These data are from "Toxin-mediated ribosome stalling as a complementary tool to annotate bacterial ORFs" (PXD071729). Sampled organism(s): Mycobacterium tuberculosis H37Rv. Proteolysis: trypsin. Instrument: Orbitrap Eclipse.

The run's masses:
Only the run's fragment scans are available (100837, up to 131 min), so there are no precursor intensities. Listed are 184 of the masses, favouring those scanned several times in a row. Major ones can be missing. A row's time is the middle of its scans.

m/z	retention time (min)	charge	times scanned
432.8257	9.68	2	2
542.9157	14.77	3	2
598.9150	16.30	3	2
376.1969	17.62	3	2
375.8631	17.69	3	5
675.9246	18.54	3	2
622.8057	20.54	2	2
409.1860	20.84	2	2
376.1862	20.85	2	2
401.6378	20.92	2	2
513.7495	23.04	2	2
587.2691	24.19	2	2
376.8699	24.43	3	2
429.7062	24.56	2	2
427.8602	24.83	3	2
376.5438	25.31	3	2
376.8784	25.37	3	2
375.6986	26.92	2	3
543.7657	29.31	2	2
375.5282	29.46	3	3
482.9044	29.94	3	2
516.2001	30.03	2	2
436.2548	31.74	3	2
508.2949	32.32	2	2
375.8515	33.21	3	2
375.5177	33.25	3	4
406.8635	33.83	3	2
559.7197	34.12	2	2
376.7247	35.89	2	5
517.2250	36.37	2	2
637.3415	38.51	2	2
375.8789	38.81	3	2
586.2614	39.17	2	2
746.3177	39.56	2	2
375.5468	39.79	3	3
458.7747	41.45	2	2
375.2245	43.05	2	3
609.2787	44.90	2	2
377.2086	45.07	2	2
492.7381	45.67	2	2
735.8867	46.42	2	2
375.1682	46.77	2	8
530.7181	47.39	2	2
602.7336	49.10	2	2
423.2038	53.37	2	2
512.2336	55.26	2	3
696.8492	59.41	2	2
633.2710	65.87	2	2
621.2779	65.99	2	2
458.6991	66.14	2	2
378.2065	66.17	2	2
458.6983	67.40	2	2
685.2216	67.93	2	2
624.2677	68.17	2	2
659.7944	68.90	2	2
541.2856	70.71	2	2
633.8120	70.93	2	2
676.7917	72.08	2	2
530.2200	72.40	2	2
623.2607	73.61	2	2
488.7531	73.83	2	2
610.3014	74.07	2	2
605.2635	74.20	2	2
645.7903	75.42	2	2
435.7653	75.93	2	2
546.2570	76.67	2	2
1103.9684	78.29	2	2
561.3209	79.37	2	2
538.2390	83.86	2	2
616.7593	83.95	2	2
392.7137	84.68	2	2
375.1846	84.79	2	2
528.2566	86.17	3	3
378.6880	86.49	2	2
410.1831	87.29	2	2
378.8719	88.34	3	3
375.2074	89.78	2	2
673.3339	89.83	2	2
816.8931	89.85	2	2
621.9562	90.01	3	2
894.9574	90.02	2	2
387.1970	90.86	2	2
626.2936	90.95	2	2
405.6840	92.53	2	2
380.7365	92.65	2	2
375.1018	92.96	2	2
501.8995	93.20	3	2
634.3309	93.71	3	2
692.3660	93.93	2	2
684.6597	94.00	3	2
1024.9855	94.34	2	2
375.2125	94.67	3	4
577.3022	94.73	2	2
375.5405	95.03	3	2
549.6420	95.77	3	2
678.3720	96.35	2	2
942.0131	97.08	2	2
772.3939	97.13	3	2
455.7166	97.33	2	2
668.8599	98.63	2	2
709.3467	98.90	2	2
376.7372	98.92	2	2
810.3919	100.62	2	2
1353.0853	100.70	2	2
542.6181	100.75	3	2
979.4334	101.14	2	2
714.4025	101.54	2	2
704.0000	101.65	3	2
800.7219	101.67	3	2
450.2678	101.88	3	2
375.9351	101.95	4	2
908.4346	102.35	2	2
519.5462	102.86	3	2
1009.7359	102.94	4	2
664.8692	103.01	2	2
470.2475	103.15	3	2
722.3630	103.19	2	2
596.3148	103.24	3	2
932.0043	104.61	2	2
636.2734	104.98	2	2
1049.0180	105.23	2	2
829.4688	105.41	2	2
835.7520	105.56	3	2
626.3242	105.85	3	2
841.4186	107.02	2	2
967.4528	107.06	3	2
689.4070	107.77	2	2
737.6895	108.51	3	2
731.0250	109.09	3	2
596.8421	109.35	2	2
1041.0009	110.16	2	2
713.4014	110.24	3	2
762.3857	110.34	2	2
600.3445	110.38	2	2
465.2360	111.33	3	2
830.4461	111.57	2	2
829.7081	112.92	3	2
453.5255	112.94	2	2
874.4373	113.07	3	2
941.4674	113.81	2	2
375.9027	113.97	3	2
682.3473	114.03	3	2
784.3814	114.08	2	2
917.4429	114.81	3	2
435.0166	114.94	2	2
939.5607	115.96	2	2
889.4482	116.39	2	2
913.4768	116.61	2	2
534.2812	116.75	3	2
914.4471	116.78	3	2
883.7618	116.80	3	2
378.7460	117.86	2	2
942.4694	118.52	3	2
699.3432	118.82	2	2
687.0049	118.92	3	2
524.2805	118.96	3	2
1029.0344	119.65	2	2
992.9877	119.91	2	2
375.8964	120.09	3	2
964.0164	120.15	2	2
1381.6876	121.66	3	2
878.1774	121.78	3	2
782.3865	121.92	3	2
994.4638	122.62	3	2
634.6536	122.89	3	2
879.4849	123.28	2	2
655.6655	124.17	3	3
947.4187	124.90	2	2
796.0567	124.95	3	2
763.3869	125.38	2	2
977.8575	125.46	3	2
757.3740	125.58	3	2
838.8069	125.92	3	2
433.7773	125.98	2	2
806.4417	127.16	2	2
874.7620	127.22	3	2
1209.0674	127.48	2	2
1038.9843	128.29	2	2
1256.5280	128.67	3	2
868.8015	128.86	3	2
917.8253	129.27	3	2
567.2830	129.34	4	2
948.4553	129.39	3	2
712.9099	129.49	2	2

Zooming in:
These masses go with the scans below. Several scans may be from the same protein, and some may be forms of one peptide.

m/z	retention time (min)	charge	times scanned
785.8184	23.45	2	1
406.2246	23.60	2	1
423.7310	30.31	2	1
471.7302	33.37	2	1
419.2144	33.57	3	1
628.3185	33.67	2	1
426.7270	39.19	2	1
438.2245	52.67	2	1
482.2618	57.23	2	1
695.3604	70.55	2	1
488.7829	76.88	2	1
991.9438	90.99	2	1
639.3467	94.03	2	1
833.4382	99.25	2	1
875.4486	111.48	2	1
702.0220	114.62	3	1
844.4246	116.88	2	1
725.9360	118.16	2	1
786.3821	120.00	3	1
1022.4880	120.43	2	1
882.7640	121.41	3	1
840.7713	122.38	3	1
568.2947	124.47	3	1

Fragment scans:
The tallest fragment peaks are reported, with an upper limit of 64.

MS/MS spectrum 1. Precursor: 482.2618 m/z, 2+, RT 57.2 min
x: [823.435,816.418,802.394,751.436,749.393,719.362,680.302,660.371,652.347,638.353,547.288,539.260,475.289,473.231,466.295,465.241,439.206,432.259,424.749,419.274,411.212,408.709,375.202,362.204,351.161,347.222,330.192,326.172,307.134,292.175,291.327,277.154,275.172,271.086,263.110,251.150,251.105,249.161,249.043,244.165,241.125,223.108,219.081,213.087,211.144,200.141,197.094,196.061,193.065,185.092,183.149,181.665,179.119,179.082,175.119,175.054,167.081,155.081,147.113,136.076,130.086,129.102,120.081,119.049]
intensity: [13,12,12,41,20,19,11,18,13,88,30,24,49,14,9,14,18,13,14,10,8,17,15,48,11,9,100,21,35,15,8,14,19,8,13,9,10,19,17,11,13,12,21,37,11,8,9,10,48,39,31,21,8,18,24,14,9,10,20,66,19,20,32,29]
What each peak is: 129.102: y1-H2O; 130.086: y1-NH3; 136.076: imm(Y); 147.113: y1; 185.092: a2; 200.141: y2-H2O; 213.087: b2; 275.172: y3; 326.172: b3; 362.204: y4; 424.749: y8++; 475.289: y5; 638.353: y6; 751.436: y7
First choice: DPLYLSGAK
Certainty: 99%

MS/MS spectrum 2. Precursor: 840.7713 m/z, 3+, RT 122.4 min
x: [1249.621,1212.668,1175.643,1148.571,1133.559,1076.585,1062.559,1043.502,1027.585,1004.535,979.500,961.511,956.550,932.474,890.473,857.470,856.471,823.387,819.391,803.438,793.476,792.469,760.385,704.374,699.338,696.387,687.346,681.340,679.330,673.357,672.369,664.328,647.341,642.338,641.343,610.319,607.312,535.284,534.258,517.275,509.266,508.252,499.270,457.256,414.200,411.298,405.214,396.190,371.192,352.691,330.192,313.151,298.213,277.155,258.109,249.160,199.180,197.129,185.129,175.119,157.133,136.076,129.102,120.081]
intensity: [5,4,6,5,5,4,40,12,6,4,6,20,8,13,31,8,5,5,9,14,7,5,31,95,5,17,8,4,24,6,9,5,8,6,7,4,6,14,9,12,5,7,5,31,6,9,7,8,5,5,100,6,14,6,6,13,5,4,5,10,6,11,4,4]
What each peak is: 120.081: imm(F); 136.076: imm(Y); 175.119: y1; 197.129: internal-VP; 249.160: a2; 258.109: internal-QE; 277.155: b2; 313.151: internal-PTN; 352.691: y6++; 371.192: internal-LQE; 405.214: b3; 414.200: internal-PTNT; 508.252: y4; 534.258: b4; 647.341: b5; 803.438: y7; 819.391: b7; 890.473: y8; 932.474: b8; 961.511: y9; 1062.559: y10; 1175.643: y11
First choice: YLQELGDLPTNTLTASVPVGFER
Certainty: 99%

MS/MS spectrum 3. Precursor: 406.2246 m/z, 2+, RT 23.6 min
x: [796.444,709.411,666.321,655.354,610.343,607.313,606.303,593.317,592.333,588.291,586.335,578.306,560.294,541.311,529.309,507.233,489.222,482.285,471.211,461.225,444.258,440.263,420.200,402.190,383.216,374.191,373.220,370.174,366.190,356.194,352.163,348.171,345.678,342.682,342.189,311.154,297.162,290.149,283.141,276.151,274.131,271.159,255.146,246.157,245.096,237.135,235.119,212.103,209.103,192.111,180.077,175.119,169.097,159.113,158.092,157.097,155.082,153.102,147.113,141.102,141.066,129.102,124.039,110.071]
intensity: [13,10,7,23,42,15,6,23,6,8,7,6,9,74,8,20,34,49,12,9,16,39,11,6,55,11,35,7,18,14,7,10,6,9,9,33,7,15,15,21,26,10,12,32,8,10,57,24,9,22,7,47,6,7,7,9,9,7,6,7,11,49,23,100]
What each peak is: 129.102: a2; 157.097: b2; 158.092: y1-NH3; 175.119: y1; 271.159: y5++; 283.141: internal-NPA; 356.194: y3-NH3; 373.220: y3; 444.258: y4; 541.311: y5; 655.354: y6
First choice: GVNPAPTR
Certainty: 99%
Likely interfering peptide: HPGGASVQVHAR [z=3] - 235.119: b2; 246.157: y2; 383.216: y3; 420.200: b5; 482.285: y4; 507.233: b6; 606.303: b7; 610.343: y5; 709.411: y6; 796.444: y7

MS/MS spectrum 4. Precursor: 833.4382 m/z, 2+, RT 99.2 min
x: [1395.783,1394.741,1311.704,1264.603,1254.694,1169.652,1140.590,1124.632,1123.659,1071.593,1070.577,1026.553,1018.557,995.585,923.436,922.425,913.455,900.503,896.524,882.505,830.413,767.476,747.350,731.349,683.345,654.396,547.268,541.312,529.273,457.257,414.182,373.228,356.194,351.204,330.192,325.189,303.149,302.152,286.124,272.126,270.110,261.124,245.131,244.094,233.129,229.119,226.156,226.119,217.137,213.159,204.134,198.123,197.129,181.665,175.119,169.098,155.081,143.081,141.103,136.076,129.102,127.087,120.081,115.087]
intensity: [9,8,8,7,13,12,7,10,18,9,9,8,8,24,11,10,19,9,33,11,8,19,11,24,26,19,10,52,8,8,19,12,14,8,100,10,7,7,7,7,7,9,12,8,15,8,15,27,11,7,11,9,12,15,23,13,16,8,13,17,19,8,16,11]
What each peak is: 115.087: a2; 143.081: b2; 175.119: y1; 270.110: internal-DPG; 286.124: internal-PGM; 356.194: y3-NH3; 414.182: internal-PGMQ; 541.312: y5; 654.396: y6; 767.476: y7; 896.524: y8; 995.585: y9; 1123.659: y10; 1254.694: y11; 1311.704: y12
First choice: AADPGMQVEILPAPTR
Certainty: 99%

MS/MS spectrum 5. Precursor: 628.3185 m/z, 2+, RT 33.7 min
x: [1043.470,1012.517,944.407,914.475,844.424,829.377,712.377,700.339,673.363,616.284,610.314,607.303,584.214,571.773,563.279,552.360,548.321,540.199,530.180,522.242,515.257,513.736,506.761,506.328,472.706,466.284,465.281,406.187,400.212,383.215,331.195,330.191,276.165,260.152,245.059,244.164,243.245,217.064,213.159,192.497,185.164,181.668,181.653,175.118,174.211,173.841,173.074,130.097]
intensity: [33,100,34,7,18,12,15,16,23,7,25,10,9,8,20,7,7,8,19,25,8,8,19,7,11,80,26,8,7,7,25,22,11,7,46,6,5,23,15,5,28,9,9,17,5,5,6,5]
What each peak is: 175.118: y1; 185.164: a2; 213.159: b2; 276.165: y2; 406.187: y7-H2O++; 472.706: y8++; 522.242: y9++; 563.279: y5; 571.773: y10++; 700.339: y6; 829.377: y7; 944.407: y8; 1043.470: y9
First choice: LVVDEHTGETR
Certainty: 99%

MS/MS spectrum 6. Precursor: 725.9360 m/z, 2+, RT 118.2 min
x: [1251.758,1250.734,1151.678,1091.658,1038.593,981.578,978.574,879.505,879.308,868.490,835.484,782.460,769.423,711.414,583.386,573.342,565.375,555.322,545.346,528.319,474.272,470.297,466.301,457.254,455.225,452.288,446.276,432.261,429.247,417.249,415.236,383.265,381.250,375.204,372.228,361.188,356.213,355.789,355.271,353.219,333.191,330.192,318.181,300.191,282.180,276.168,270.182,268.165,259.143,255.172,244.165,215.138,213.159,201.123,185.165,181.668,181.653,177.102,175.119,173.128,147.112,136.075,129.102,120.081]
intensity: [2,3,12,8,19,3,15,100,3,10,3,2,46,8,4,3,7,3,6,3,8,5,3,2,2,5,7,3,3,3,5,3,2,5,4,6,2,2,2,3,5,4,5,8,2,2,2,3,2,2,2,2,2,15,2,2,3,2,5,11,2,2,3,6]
What each peak is: 173.128: a2; 175.119: y1; 201.123: b2; 270.182: internal-VLG; 282.180: b3-H2O; 300.191: b3; 383.265: internal-VLGL; 452.288: b5-H2O; 455.225: y4-NH3; 470.297: b5; 565.375: b6-H2O; 583.386: b6; 769.423: y7; 868.490: y8; 981.578: y9; 1038.593: y10; 1151.678: y11; 1250.734: y12
First choice: TVVLGLVPVTAPER
Certainty: 99%
Likely interfering peptide: GVGFLVPAPGATPIR [z=2] - 361.188: b4; 474.272: b5; 573.342: b6; 711.414: y7; 879.505: y9; 978.574: y10; 1091.658: y11

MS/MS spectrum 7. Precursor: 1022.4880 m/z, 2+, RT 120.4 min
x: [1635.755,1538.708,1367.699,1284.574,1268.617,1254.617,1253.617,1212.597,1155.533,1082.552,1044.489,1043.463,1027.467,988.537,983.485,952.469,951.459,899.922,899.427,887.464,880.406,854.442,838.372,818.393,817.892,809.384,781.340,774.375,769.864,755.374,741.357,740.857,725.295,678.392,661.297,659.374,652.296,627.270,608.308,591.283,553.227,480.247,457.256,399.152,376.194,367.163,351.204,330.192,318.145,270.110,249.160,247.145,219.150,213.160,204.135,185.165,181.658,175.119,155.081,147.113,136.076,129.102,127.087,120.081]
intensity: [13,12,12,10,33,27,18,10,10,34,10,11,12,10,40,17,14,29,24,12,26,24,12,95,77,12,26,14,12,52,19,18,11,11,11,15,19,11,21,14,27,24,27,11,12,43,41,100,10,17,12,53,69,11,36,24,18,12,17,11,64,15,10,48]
What each peak is: 120.081: imm(F); 127.087: internal-PG-CO; 129.102: y1-H2O; 136.076: imm(Y); 147.113: y1; 155.081: internal-PG; 204.135: y2; 219.150: a2; 247.145: b2; 270.110: internal-GPD; 318.145: internal-YPG; 351.204: y3; 367.163: internal-PGPD; 399.152: internal-PDGE; 480.247: y4; 553.227: internal-PGPDGE; 591.283: y5-NH3; 608.308: y5; 740.857: y13++; 741.357: y13++ M+1; 755.374: y6; 809.384: y15-NH3++; 817.892: y15++; 818.393: y15++ M+1; 854.442: y7; 899.427: y16++; 899.922: y16++ M+1; 983.485: y8; 1082.552: y9; 1268.617: y11
First choice: FVYPGPDGEVEVFQEFGK
Certainty: 99%

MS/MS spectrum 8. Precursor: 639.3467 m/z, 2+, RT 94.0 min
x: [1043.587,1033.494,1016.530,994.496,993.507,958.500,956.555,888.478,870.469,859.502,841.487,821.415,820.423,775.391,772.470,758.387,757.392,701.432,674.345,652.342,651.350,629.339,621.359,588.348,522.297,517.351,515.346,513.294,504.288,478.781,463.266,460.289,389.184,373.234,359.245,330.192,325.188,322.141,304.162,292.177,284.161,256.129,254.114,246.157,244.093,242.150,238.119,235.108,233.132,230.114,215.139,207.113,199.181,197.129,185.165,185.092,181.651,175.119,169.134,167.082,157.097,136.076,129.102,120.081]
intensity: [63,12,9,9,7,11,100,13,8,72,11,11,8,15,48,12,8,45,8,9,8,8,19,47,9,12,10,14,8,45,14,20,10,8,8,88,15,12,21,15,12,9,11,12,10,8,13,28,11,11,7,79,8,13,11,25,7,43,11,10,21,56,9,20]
What each peak is: 136.076: imm(Y); 157.097: internal-SP-CO; 167.082: internal-SP-H2O; 175.119: y1; 185.092: internal-SP; 197.129: internal-TL-H2O; 207.113: a2; 215.139: internal-TL; 230.114: internal-QT; 235.108: b2; 238.119: internal-PSA-H2O; 242.150: internal-LQ; 246.157: y2; 256.129: internal-PSA; 322.141: b3; 359.245: y3; 460.289: y4; 478.781: y9++; 513.294: y10-H2O++; 522.297: y10++; 588.348: y5; 701.432: y6; 772.470: y7; 841.487: y8-H2O; 859.502: y8; 956.555: y9; 1043.587: y10
First choice: AYSPSALQTLAR
Certainty: 99%

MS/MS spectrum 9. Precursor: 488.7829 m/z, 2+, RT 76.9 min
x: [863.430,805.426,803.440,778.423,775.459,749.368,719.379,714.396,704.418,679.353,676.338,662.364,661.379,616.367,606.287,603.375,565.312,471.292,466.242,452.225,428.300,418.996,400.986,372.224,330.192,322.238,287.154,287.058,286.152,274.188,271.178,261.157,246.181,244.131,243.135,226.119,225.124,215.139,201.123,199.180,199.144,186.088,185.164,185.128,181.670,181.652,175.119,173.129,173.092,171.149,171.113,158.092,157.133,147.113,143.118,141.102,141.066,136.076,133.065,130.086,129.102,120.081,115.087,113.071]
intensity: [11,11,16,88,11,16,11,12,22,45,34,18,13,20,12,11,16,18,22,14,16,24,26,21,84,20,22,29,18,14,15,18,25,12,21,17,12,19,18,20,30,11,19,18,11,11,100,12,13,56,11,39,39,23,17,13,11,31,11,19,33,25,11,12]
What each peak is: 136.076: imm(Y); 158.092: y1-NH3; 171.149: a2; 175.119: y1; 199.144: b2; 286.152: y2-NH3; 466.242: y3; 565.312: y4; 679.353: y5; 778.423: y6
First choice: VVVNVYQR
Certainty: 99%

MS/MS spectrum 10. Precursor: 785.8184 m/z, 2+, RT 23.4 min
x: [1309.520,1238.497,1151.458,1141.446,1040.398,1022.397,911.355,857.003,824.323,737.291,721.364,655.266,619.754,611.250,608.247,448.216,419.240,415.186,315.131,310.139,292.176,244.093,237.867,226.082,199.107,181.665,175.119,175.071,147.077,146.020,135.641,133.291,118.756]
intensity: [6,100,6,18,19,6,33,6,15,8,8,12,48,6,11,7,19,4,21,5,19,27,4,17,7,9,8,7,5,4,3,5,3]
What each peak is: 147.077: a2; 175.071: b2; 175.119: y1; 199.107: internal-PT; 244.093: b3-H2O; 315.131: b4-H2O; 415.186: internal-PTES; 448.216: y4; 608.247: y5; 619.754: y11++; 655.266: y12++; 737.291: y6; 824.323: y7; 911.355: y8; 1040.398: y9; 1141.446: y10; 1238.497: y11
First choice: SSSAPTESSEC[Carbamidomethyl]SADR
Certainty: 99%

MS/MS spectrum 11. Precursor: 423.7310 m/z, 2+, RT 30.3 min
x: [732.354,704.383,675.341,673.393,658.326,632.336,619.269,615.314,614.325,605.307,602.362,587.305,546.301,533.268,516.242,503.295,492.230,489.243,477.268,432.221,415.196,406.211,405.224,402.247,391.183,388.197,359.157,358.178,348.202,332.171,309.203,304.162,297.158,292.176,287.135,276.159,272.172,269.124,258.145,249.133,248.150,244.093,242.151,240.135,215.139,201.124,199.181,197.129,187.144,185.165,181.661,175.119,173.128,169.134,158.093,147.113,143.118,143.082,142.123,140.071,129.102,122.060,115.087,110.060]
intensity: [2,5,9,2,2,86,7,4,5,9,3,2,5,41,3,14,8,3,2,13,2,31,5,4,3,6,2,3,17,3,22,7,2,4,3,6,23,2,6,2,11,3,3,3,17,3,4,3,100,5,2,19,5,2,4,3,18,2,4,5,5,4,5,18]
What each peak is: 115.087: a2; 129.102: y1-H2O; 143.082: b2; 147.113: y1; 242.151: b3; 258.145: y2-H2O; 276.159: y2; 391.183: y3; 492.230: y4; 587.305: y5-H2O; 704.383: y6
First choice: AAVLTDEK
Certainty: 90%
Likely interfering peptide: GDAVTGAVR [z=2] - 175.119: y1; 244.093: b3; 402.247: y4; 503.295: y5; 602.362: y6

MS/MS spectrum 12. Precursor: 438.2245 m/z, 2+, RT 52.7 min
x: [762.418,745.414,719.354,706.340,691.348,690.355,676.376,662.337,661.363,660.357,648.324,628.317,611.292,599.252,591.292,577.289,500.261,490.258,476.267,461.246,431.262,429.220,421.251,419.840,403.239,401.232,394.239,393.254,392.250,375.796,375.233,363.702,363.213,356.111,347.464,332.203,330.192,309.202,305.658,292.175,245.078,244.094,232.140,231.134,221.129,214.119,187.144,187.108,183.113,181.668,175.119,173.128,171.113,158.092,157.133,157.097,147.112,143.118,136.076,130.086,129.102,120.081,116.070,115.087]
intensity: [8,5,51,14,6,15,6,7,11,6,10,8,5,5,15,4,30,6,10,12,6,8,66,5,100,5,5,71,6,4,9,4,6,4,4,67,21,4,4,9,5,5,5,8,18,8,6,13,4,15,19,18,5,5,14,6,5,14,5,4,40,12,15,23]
What each peak is: 129.102: a2; 157.097: b2; 158.092: y1-NH3; 175.119: y1; 214.119: b3; 232.140: y2; 429.220: parent-H2O++; 476.267: y4; 591.292: y5; 662.337: y6; 719.354: y7
First choice: GVGADMLGR
Certainty: 99%

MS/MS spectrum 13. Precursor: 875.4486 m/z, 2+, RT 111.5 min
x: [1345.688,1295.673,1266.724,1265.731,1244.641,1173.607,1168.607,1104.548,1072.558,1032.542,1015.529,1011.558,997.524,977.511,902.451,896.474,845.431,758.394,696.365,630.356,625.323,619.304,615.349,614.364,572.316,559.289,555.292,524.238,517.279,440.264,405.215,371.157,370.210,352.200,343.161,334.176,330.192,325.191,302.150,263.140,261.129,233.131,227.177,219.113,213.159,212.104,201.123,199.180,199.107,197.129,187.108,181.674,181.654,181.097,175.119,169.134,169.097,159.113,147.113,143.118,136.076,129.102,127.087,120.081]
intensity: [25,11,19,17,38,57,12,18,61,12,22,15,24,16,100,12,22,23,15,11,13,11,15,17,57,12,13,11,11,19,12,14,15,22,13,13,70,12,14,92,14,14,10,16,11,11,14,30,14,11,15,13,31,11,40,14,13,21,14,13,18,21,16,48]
What each peak is: 120.081: imm(F); 159.113: a2; 169.097: b2-H2O; 175.119: y1; 187.108: b2; 219.113: internal-FA; 334.176: b3; 405.215: b4; 555.292: y6-NH3; 559.289: b6-H2O; 572.316: y6; 758.394: y7; 845.431: y8; 902.451: y9; 997.524: y10-H2O; 1015.529: y10; 1072.558: y11; 1173.607: y12; 1244.641: y13; 1345.688: y14
First choice: SVFATATGIGSWPGTAAR
Certainty: 99%

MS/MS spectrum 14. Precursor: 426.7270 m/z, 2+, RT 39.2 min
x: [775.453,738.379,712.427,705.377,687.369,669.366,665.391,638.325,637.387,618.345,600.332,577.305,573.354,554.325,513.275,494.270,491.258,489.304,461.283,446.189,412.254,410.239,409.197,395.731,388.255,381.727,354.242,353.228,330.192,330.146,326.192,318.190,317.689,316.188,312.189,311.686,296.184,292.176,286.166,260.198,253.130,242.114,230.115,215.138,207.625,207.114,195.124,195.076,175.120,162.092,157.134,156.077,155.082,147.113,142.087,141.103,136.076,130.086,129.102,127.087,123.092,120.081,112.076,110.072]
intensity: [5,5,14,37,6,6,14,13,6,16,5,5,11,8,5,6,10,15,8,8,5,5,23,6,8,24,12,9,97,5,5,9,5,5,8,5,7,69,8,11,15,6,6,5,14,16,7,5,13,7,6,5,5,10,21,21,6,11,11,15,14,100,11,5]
What each peak is: 120.081: imm(F); 129.102: y1-H2O; 130.086: y1-NH3; 147.113: y1; 207.114: a2; 230.115: internal-TGA; 260.198: y2; 388.255: y4; 489.304: y5; 600.332: y6-H2O; 618.345: y6; 687.369: y7-H2O; 705.377: y7
First choice: FSETGAIK
Certainty: 99%

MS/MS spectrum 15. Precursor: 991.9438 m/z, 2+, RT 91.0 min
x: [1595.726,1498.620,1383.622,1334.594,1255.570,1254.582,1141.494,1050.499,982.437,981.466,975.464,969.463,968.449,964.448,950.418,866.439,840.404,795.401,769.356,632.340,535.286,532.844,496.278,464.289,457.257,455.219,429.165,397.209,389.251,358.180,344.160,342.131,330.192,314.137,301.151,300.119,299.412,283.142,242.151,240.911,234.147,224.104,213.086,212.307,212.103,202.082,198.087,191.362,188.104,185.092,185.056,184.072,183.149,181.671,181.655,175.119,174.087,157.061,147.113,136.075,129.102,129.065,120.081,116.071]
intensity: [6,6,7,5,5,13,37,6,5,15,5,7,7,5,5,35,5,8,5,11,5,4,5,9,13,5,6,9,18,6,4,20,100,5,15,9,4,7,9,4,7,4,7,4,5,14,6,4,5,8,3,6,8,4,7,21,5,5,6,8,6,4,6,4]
What each peak is: 136.075: imm(Y); 174.087: a2; 175.119: y1; 184.072: b2-H2O; 185.056: b2-NH3; 202.082: b2; 283.142: b3-H2O; 300.119: internal-SPD; 301.151: b3; 342.131: internal-PDE; 389.251: y3; 429.165: internal-SPDE; 632.340: y6; 795.401: y7; 866.439: y8; 964.448: y9-NH3; 981.466: y9; 1141.494: y10; 1254.582: y11; 1383.622: y12
First choice: NSVSPDEIC[Carbamidomethyl]DAYGADTLR
Certainty: 99%

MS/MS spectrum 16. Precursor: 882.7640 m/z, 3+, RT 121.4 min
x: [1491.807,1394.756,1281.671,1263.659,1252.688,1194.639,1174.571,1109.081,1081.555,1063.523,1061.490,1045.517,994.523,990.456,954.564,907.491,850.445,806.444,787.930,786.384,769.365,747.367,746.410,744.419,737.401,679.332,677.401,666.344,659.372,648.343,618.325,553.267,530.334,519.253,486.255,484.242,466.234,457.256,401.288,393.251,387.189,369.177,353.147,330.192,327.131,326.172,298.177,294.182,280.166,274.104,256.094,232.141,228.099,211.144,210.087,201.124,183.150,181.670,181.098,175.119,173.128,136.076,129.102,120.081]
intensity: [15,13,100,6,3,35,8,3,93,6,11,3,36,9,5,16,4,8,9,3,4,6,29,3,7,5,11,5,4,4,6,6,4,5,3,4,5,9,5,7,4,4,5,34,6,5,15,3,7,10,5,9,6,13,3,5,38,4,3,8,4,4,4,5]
What each peak is: 175.119: y1; 232.141: y2; 256.094: b3-H2O; 274.104: b3; 369.177: b4-H2O; 387.189: b4; 486.255: b5; 519.253: y5; 618.325: y6; 679.332: y13-NH3++; 747.367: y7; 786.384: b7; 990.456: y9; 1061.490: y10; 1174.571: y11
First choice: ADSLVNWC[Carbamidomethyl]PGLGTVLANEEVTADGR picked at isotope +2
Certainty: 90%

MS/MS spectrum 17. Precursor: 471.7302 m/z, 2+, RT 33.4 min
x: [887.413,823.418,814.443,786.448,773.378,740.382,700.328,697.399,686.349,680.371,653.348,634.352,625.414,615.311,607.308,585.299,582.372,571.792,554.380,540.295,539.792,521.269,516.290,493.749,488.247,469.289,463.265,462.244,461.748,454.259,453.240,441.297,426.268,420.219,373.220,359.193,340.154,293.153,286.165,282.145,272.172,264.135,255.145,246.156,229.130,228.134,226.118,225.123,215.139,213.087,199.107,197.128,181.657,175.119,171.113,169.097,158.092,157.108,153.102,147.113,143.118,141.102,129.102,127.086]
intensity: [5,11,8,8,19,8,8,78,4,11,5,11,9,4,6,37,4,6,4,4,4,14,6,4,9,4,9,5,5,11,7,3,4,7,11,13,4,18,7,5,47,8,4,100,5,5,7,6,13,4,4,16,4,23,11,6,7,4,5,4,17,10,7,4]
What each peak is: 157.108: y1-H2O; 158.092: y1-NH3; 175.119: y1; 215.139: a2; 225.123: b2-H2O; 255.145: y2-NH3; 272.172: y2; 293.153: y5++; 340.154: b3-H2O; 373.220: y3; 488.247: y4; 585.299: y5; 700.328: y6
First choice: ELDPDTPR
Certainty: 99%
Likely interfering peptide: TPAGVVM[Oxidation]SHQNVR [z=3] - 199.107: b2; 516.290: y4; 653.348: y5; 740.382: y6; 887.413: y7

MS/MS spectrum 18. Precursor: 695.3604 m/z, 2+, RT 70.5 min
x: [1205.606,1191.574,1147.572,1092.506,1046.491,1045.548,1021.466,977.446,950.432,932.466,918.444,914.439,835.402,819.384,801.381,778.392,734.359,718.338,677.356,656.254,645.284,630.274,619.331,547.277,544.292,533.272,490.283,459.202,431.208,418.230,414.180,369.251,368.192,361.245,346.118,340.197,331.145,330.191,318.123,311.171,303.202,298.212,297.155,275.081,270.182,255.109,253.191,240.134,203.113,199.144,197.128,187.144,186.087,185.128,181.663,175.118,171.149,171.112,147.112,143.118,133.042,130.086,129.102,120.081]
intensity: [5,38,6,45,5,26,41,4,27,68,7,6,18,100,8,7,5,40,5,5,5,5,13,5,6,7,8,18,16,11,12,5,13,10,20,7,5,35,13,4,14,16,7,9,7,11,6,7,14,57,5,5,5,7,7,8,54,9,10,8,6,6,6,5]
What each peak is: 129.102: y1-H2O; 130.086: y1-NH3; 147.112: y1; 171.149: a2; 199.144: b2; 270.182: internal-VVA; 298.212: b3; 361.245: y3; 369.251: b4; 490.283: y4; 619.331: y5; 734.359: y6; 835.402: y7; 950.432: y8; 1021.466: y9; 1092.506: y10; 1191.574: y11
First choice: VVVAADTDEETLK
Certainty: 99%
Likely interfering peptide: AGGC[Carbamidomethyl]LITGNEDGVK [z=2] - 186.087: b3; 303.202: y3; 346.118: b4; 418.230: y4; 459.202: b5; 718.338: y7; 819.384: y8; 932.466: y9; 1045.548: y10

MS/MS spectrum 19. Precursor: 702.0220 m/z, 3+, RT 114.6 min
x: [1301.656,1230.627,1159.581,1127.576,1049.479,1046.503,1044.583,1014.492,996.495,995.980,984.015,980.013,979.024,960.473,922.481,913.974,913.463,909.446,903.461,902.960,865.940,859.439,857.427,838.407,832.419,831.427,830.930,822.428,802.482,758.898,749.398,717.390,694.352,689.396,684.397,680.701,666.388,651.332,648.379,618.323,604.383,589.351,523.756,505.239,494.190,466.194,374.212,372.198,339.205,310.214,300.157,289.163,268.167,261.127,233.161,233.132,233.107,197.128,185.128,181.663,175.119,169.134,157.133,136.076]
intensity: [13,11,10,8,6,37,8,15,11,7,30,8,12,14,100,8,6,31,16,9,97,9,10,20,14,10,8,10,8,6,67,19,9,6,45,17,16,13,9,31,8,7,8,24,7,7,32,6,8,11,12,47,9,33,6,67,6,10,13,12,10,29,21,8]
What each peak is: 136.076: imm(Y); 157.133: a2; 175.119: y1; 185.128: b2; 268.167: internal-PVA; 300.157: b3; 339.205: internal-PVAA; 523.756: y10++; 589.351: internal-PVAALH; 651.332: y13++; 749.398: y15++; 830.930: y16++; 831.427: y16++ M+1; 838.407: y8; 859.439: y17++; 902.960: y18++; 903.461: y18++ M+1; 909.446: y9; 960.473: y19++; 995.980: y20++; 1046.503: y10; 1159.581: y11; 1230.627: y12; 1301.656: y13
First choice: IADSGYPVAALHASEGGIYGR
Certainty: 99%
Likely interfering peptide: M[Oxidation]LISQRPTLSEDVLTDNR [z=3] - 261.127: b2; 289.163: y2; 374.212: b3; 505.239: y4; 618.323: y5; 717.390: y6; 832.419: y7

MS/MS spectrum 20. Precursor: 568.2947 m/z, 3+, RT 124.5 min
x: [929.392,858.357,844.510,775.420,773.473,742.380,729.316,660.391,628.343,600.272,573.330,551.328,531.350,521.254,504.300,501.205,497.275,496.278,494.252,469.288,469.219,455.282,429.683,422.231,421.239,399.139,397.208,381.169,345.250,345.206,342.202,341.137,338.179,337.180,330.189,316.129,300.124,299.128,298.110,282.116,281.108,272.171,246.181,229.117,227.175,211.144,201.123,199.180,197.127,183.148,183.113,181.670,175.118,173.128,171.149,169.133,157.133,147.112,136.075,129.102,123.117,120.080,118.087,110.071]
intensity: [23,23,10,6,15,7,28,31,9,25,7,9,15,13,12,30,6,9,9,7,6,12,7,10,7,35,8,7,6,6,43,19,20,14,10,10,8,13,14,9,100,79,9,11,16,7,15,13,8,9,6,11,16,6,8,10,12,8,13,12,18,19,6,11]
What each peak is: 110.071: imm(H); 175.118: y1; 272.171: y2; 381.169: b3; 494.252: b4; 628.343: y6; 742.380: y7; 775.420: b7
First choice: WGHLPLAGENGAIDPR
Certainty: 90%
Likely interfering peptide: NRDDVEEALESVVVK [z=3] - 147.112: y1; 246.181: y2; 345.250: y3; 501.205: b4; 531.350: y5; 600.272: b5; 660.391: y6; 729.316: b6; 773.473: y7; 844.510: y8; 858.357: b7; 929.392: b8

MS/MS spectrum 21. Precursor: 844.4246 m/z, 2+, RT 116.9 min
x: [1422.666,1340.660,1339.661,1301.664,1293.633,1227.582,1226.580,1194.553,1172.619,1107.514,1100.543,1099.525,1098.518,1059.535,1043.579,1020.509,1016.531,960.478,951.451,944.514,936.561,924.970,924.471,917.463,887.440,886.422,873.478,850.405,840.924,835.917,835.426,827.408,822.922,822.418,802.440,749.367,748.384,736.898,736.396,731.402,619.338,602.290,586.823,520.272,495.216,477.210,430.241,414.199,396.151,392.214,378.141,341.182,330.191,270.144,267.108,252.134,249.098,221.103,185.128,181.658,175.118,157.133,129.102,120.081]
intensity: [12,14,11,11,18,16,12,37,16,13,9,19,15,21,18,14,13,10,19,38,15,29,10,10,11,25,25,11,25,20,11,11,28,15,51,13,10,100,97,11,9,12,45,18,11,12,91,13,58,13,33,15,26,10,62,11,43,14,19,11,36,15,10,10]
What each peak is: 175.118: y1; 731.402: y7; 802.440: y8; 873.478: y9; 944.514: y10; 1043.579: y11; 1172.619: y12; 1301.664: y13
First choice: APSMEEVAAAAVAVTDR
Certainty: 99%
Likely interfering peptide: LANDPTAPAPDKLQFTTFGDPTGR [z=3] - 185.128: b2; 414.199: b4; 430.241: y4; 602.290: y6; 850.405: y8; 951.451: y9; 1098.518: y10; 1226.580: y11; 1339.661: y12

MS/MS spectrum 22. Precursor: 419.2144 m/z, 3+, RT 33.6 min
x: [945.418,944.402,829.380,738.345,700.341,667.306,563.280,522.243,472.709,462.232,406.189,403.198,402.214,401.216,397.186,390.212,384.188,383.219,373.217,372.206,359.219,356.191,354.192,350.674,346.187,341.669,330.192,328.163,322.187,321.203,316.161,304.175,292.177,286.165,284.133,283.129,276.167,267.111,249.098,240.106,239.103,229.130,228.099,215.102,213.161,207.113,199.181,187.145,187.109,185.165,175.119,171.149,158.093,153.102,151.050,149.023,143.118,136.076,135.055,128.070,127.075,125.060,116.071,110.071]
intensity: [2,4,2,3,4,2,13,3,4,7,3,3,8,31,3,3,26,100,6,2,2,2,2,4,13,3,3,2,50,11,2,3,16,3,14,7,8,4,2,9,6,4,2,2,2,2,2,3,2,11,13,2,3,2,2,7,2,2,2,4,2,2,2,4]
Same neutral mass as scan 5, in a different charge state and at about the same time. The peaks in common include scan 5's y1, y2, y5, y6, y7, y8, y8++ and y9++.
What each peak is: 110.071: imm(H); 158.093: y1-NH3; 175.119: y1; 185.165: a2; 213.161: b2; 276.167: y2; 341.669: y6-H2O++; 350.674: y6++; 406.189: y7-H2O++; 462.232: y4; 472.709: y8++; 522.243: y9++; 563.280: y5; 700.341: y6; 829.380: y7; 944.402: y8
First choice: LVVDEHTGETR
Certainty: 99%

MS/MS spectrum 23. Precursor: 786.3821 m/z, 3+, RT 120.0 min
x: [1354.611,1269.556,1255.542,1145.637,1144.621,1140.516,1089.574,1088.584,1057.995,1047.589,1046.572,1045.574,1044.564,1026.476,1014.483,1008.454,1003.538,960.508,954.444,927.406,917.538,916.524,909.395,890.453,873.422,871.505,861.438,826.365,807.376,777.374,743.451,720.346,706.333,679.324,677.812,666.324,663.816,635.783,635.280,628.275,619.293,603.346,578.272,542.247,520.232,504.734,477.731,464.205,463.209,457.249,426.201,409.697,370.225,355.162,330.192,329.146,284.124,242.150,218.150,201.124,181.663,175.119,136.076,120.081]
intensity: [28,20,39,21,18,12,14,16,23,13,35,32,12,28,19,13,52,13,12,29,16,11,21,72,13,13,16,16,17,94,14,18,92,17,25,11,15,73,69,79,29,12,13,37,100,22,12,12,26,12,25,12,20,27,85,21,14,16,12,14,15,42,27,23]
What each peak is: 175.119: y1; 201.124: internal-TV; 242.150: b3; 329.146: internal-VND; 463.209: y4; 464.205: b9++; 504.734: b10-H2O++; 520.232: y5; 619.293: y6; 628.275: b12++; 666.324: b7; 677.812: b13++; 706.333: y7; 777.374: y8; 826.365: b8; 873.422: y9-NH3; 890.453: y9; 909.395: b9-H2O; 927.406: b9; 954.444: y18++; 1003.538: y10; 1008.454: b10-H2O; 1026.476: b10; 1140.516: b11; 1255.542: b12; 1354.611: b13
First choice: AVAHATDC[Carbamidomethyl]TVNDVILASVGGAC[Carbamidomethyl]R
Certainty: 99%

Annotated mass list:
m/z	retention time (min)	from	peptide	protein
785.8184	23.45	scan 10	SSSAPTESSEC[Carbamidomethyl]SADR	Conserved protein (O53979)
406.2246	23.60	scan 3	GVNPAPTR	Possible bifunctional enzyme: 2-hydroxyhepta-2,4-diene-1,7-dioate isomerase (HHDD isomerase) + cyclase/dehydrase (O86346)
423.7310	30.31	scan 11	AAVLTDEK	leuS
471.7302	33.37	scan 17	ELDPDTPR	Possible bifunctional enzyme: 2-hydroxyhepta-2,4-diene-1,7-dioate isomerase (HHDD isomerase) + cyclase/dehydrase (O86346)
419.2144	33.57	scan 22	LVVDEHTGETR	leuS
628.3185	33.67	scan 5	LVVDEHTGETR	leuS
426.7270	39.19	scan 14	FSETGAIK	Possible flavoprotein (Q50616)
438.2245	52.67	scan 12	GVGADMLGR	Cobalamin-independent methionine synthase MetE C-terminal/archaeal domain-containing protein (I6YAW3)
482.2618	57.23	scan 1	DPLYLSGAK	Rv2285
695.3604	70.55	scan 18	VVVAADTDEETLK	leuS
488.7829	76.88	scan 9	VVVNVYQR	Possible bifunctional enzyme: 2-hydroxyhepta-2,4-diene-1,7-dioate isomerase (HHDD isomerase) + cyclase/dehydrase (O86346)
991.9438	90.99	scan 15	NSVSPDEIC[Carbamidomethyl]DAYGADTLR	leuS
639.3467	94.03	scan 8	AYSPSALQTLAR	Conserved protein (O53979)
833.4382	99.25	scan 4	AADPGMQVEILPAPTR	Conserved protein (O53979)
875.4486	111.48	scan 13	SVFATATGIGSWPGTAAR	Cobalamin-independent methionine synthase MetE C-terminal/archaeal domain-containing protein (I6YAW3)
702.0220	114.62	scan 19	IADSGYPVAALHASEGGIYGR	eis
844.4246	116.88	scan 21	APSMEEVAAAAVAVTDR	Cobalamin-independent methionine synthase MetE C-terminal/archaeal domain-containing protein (I6YAW3)
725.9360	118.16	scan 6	TVVLGLVPVTAPER	Cobalamin-independent methionine synthase MetE C-terminal/archaeal domain-containing protein (I6YAW3)
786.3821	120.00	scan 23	AVAHATDC[Carbamidomethyl]TVNDVILASVGGAC[Carbamidomethyl]R	Rv2285
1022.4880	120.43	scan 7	FVYPGPDGEVEVFQEFGK	leuS
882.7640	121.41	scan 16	ADSLVNWC[Carbamidomethyl]PGLGTVLANEEVTADGR picked at isotope +2	leuS
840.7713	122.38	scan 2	YLQELGDLPTNTLTASVPVGFER	Rv2285
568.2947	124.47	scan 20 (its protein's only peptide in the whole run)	WGHLPLAGENGAIDPR	prmC (rests on one peptide)

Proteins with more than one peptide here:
- Scans 1, 2 and 23: 3 peptides of Putative diacyglycerol O-acyltransferase Rv2285 (Rv2285, P9WKB5). These scans cover residues 243-265, 267-289 and 376-384 of its 445 residues.
- Scans 3, 9 and 17: 3 peptides of Possible bifunctional enzyme: 2-hydroxyhepta-2,4-diene-1,7-dioate isomerase (HHDD isomerase) + cyclase/dehydrase (Rv0939, O86346). These scans cover residues 322-329, 608-615 and 618-625 of its 644 residues.
- Scans 4, 8 and 10: 3 peptides of Conserved protein (Rv1978, O53979). These scans cover residues 224-251 and 264-278 of its 282 residues.
- Scans 5, 7, 11, 15, 16, 18 and 22: 6 peptides of Leucine--tRNA ligase (leuS, P9WFV1). These scans cover residues 236-260, 722-739, 746-763, 796-806 and 924-944 of its 969 residues.
- Scans 6, 12, 13 and 21: 4 peptides of Cobalamin-independent methionine synthase MetE C-terminal/archaeal domain-containing protein (Rv3015c, I6YAW3). These scans cover residues 2-19, 43-51 and 258-288 of its 337 residues.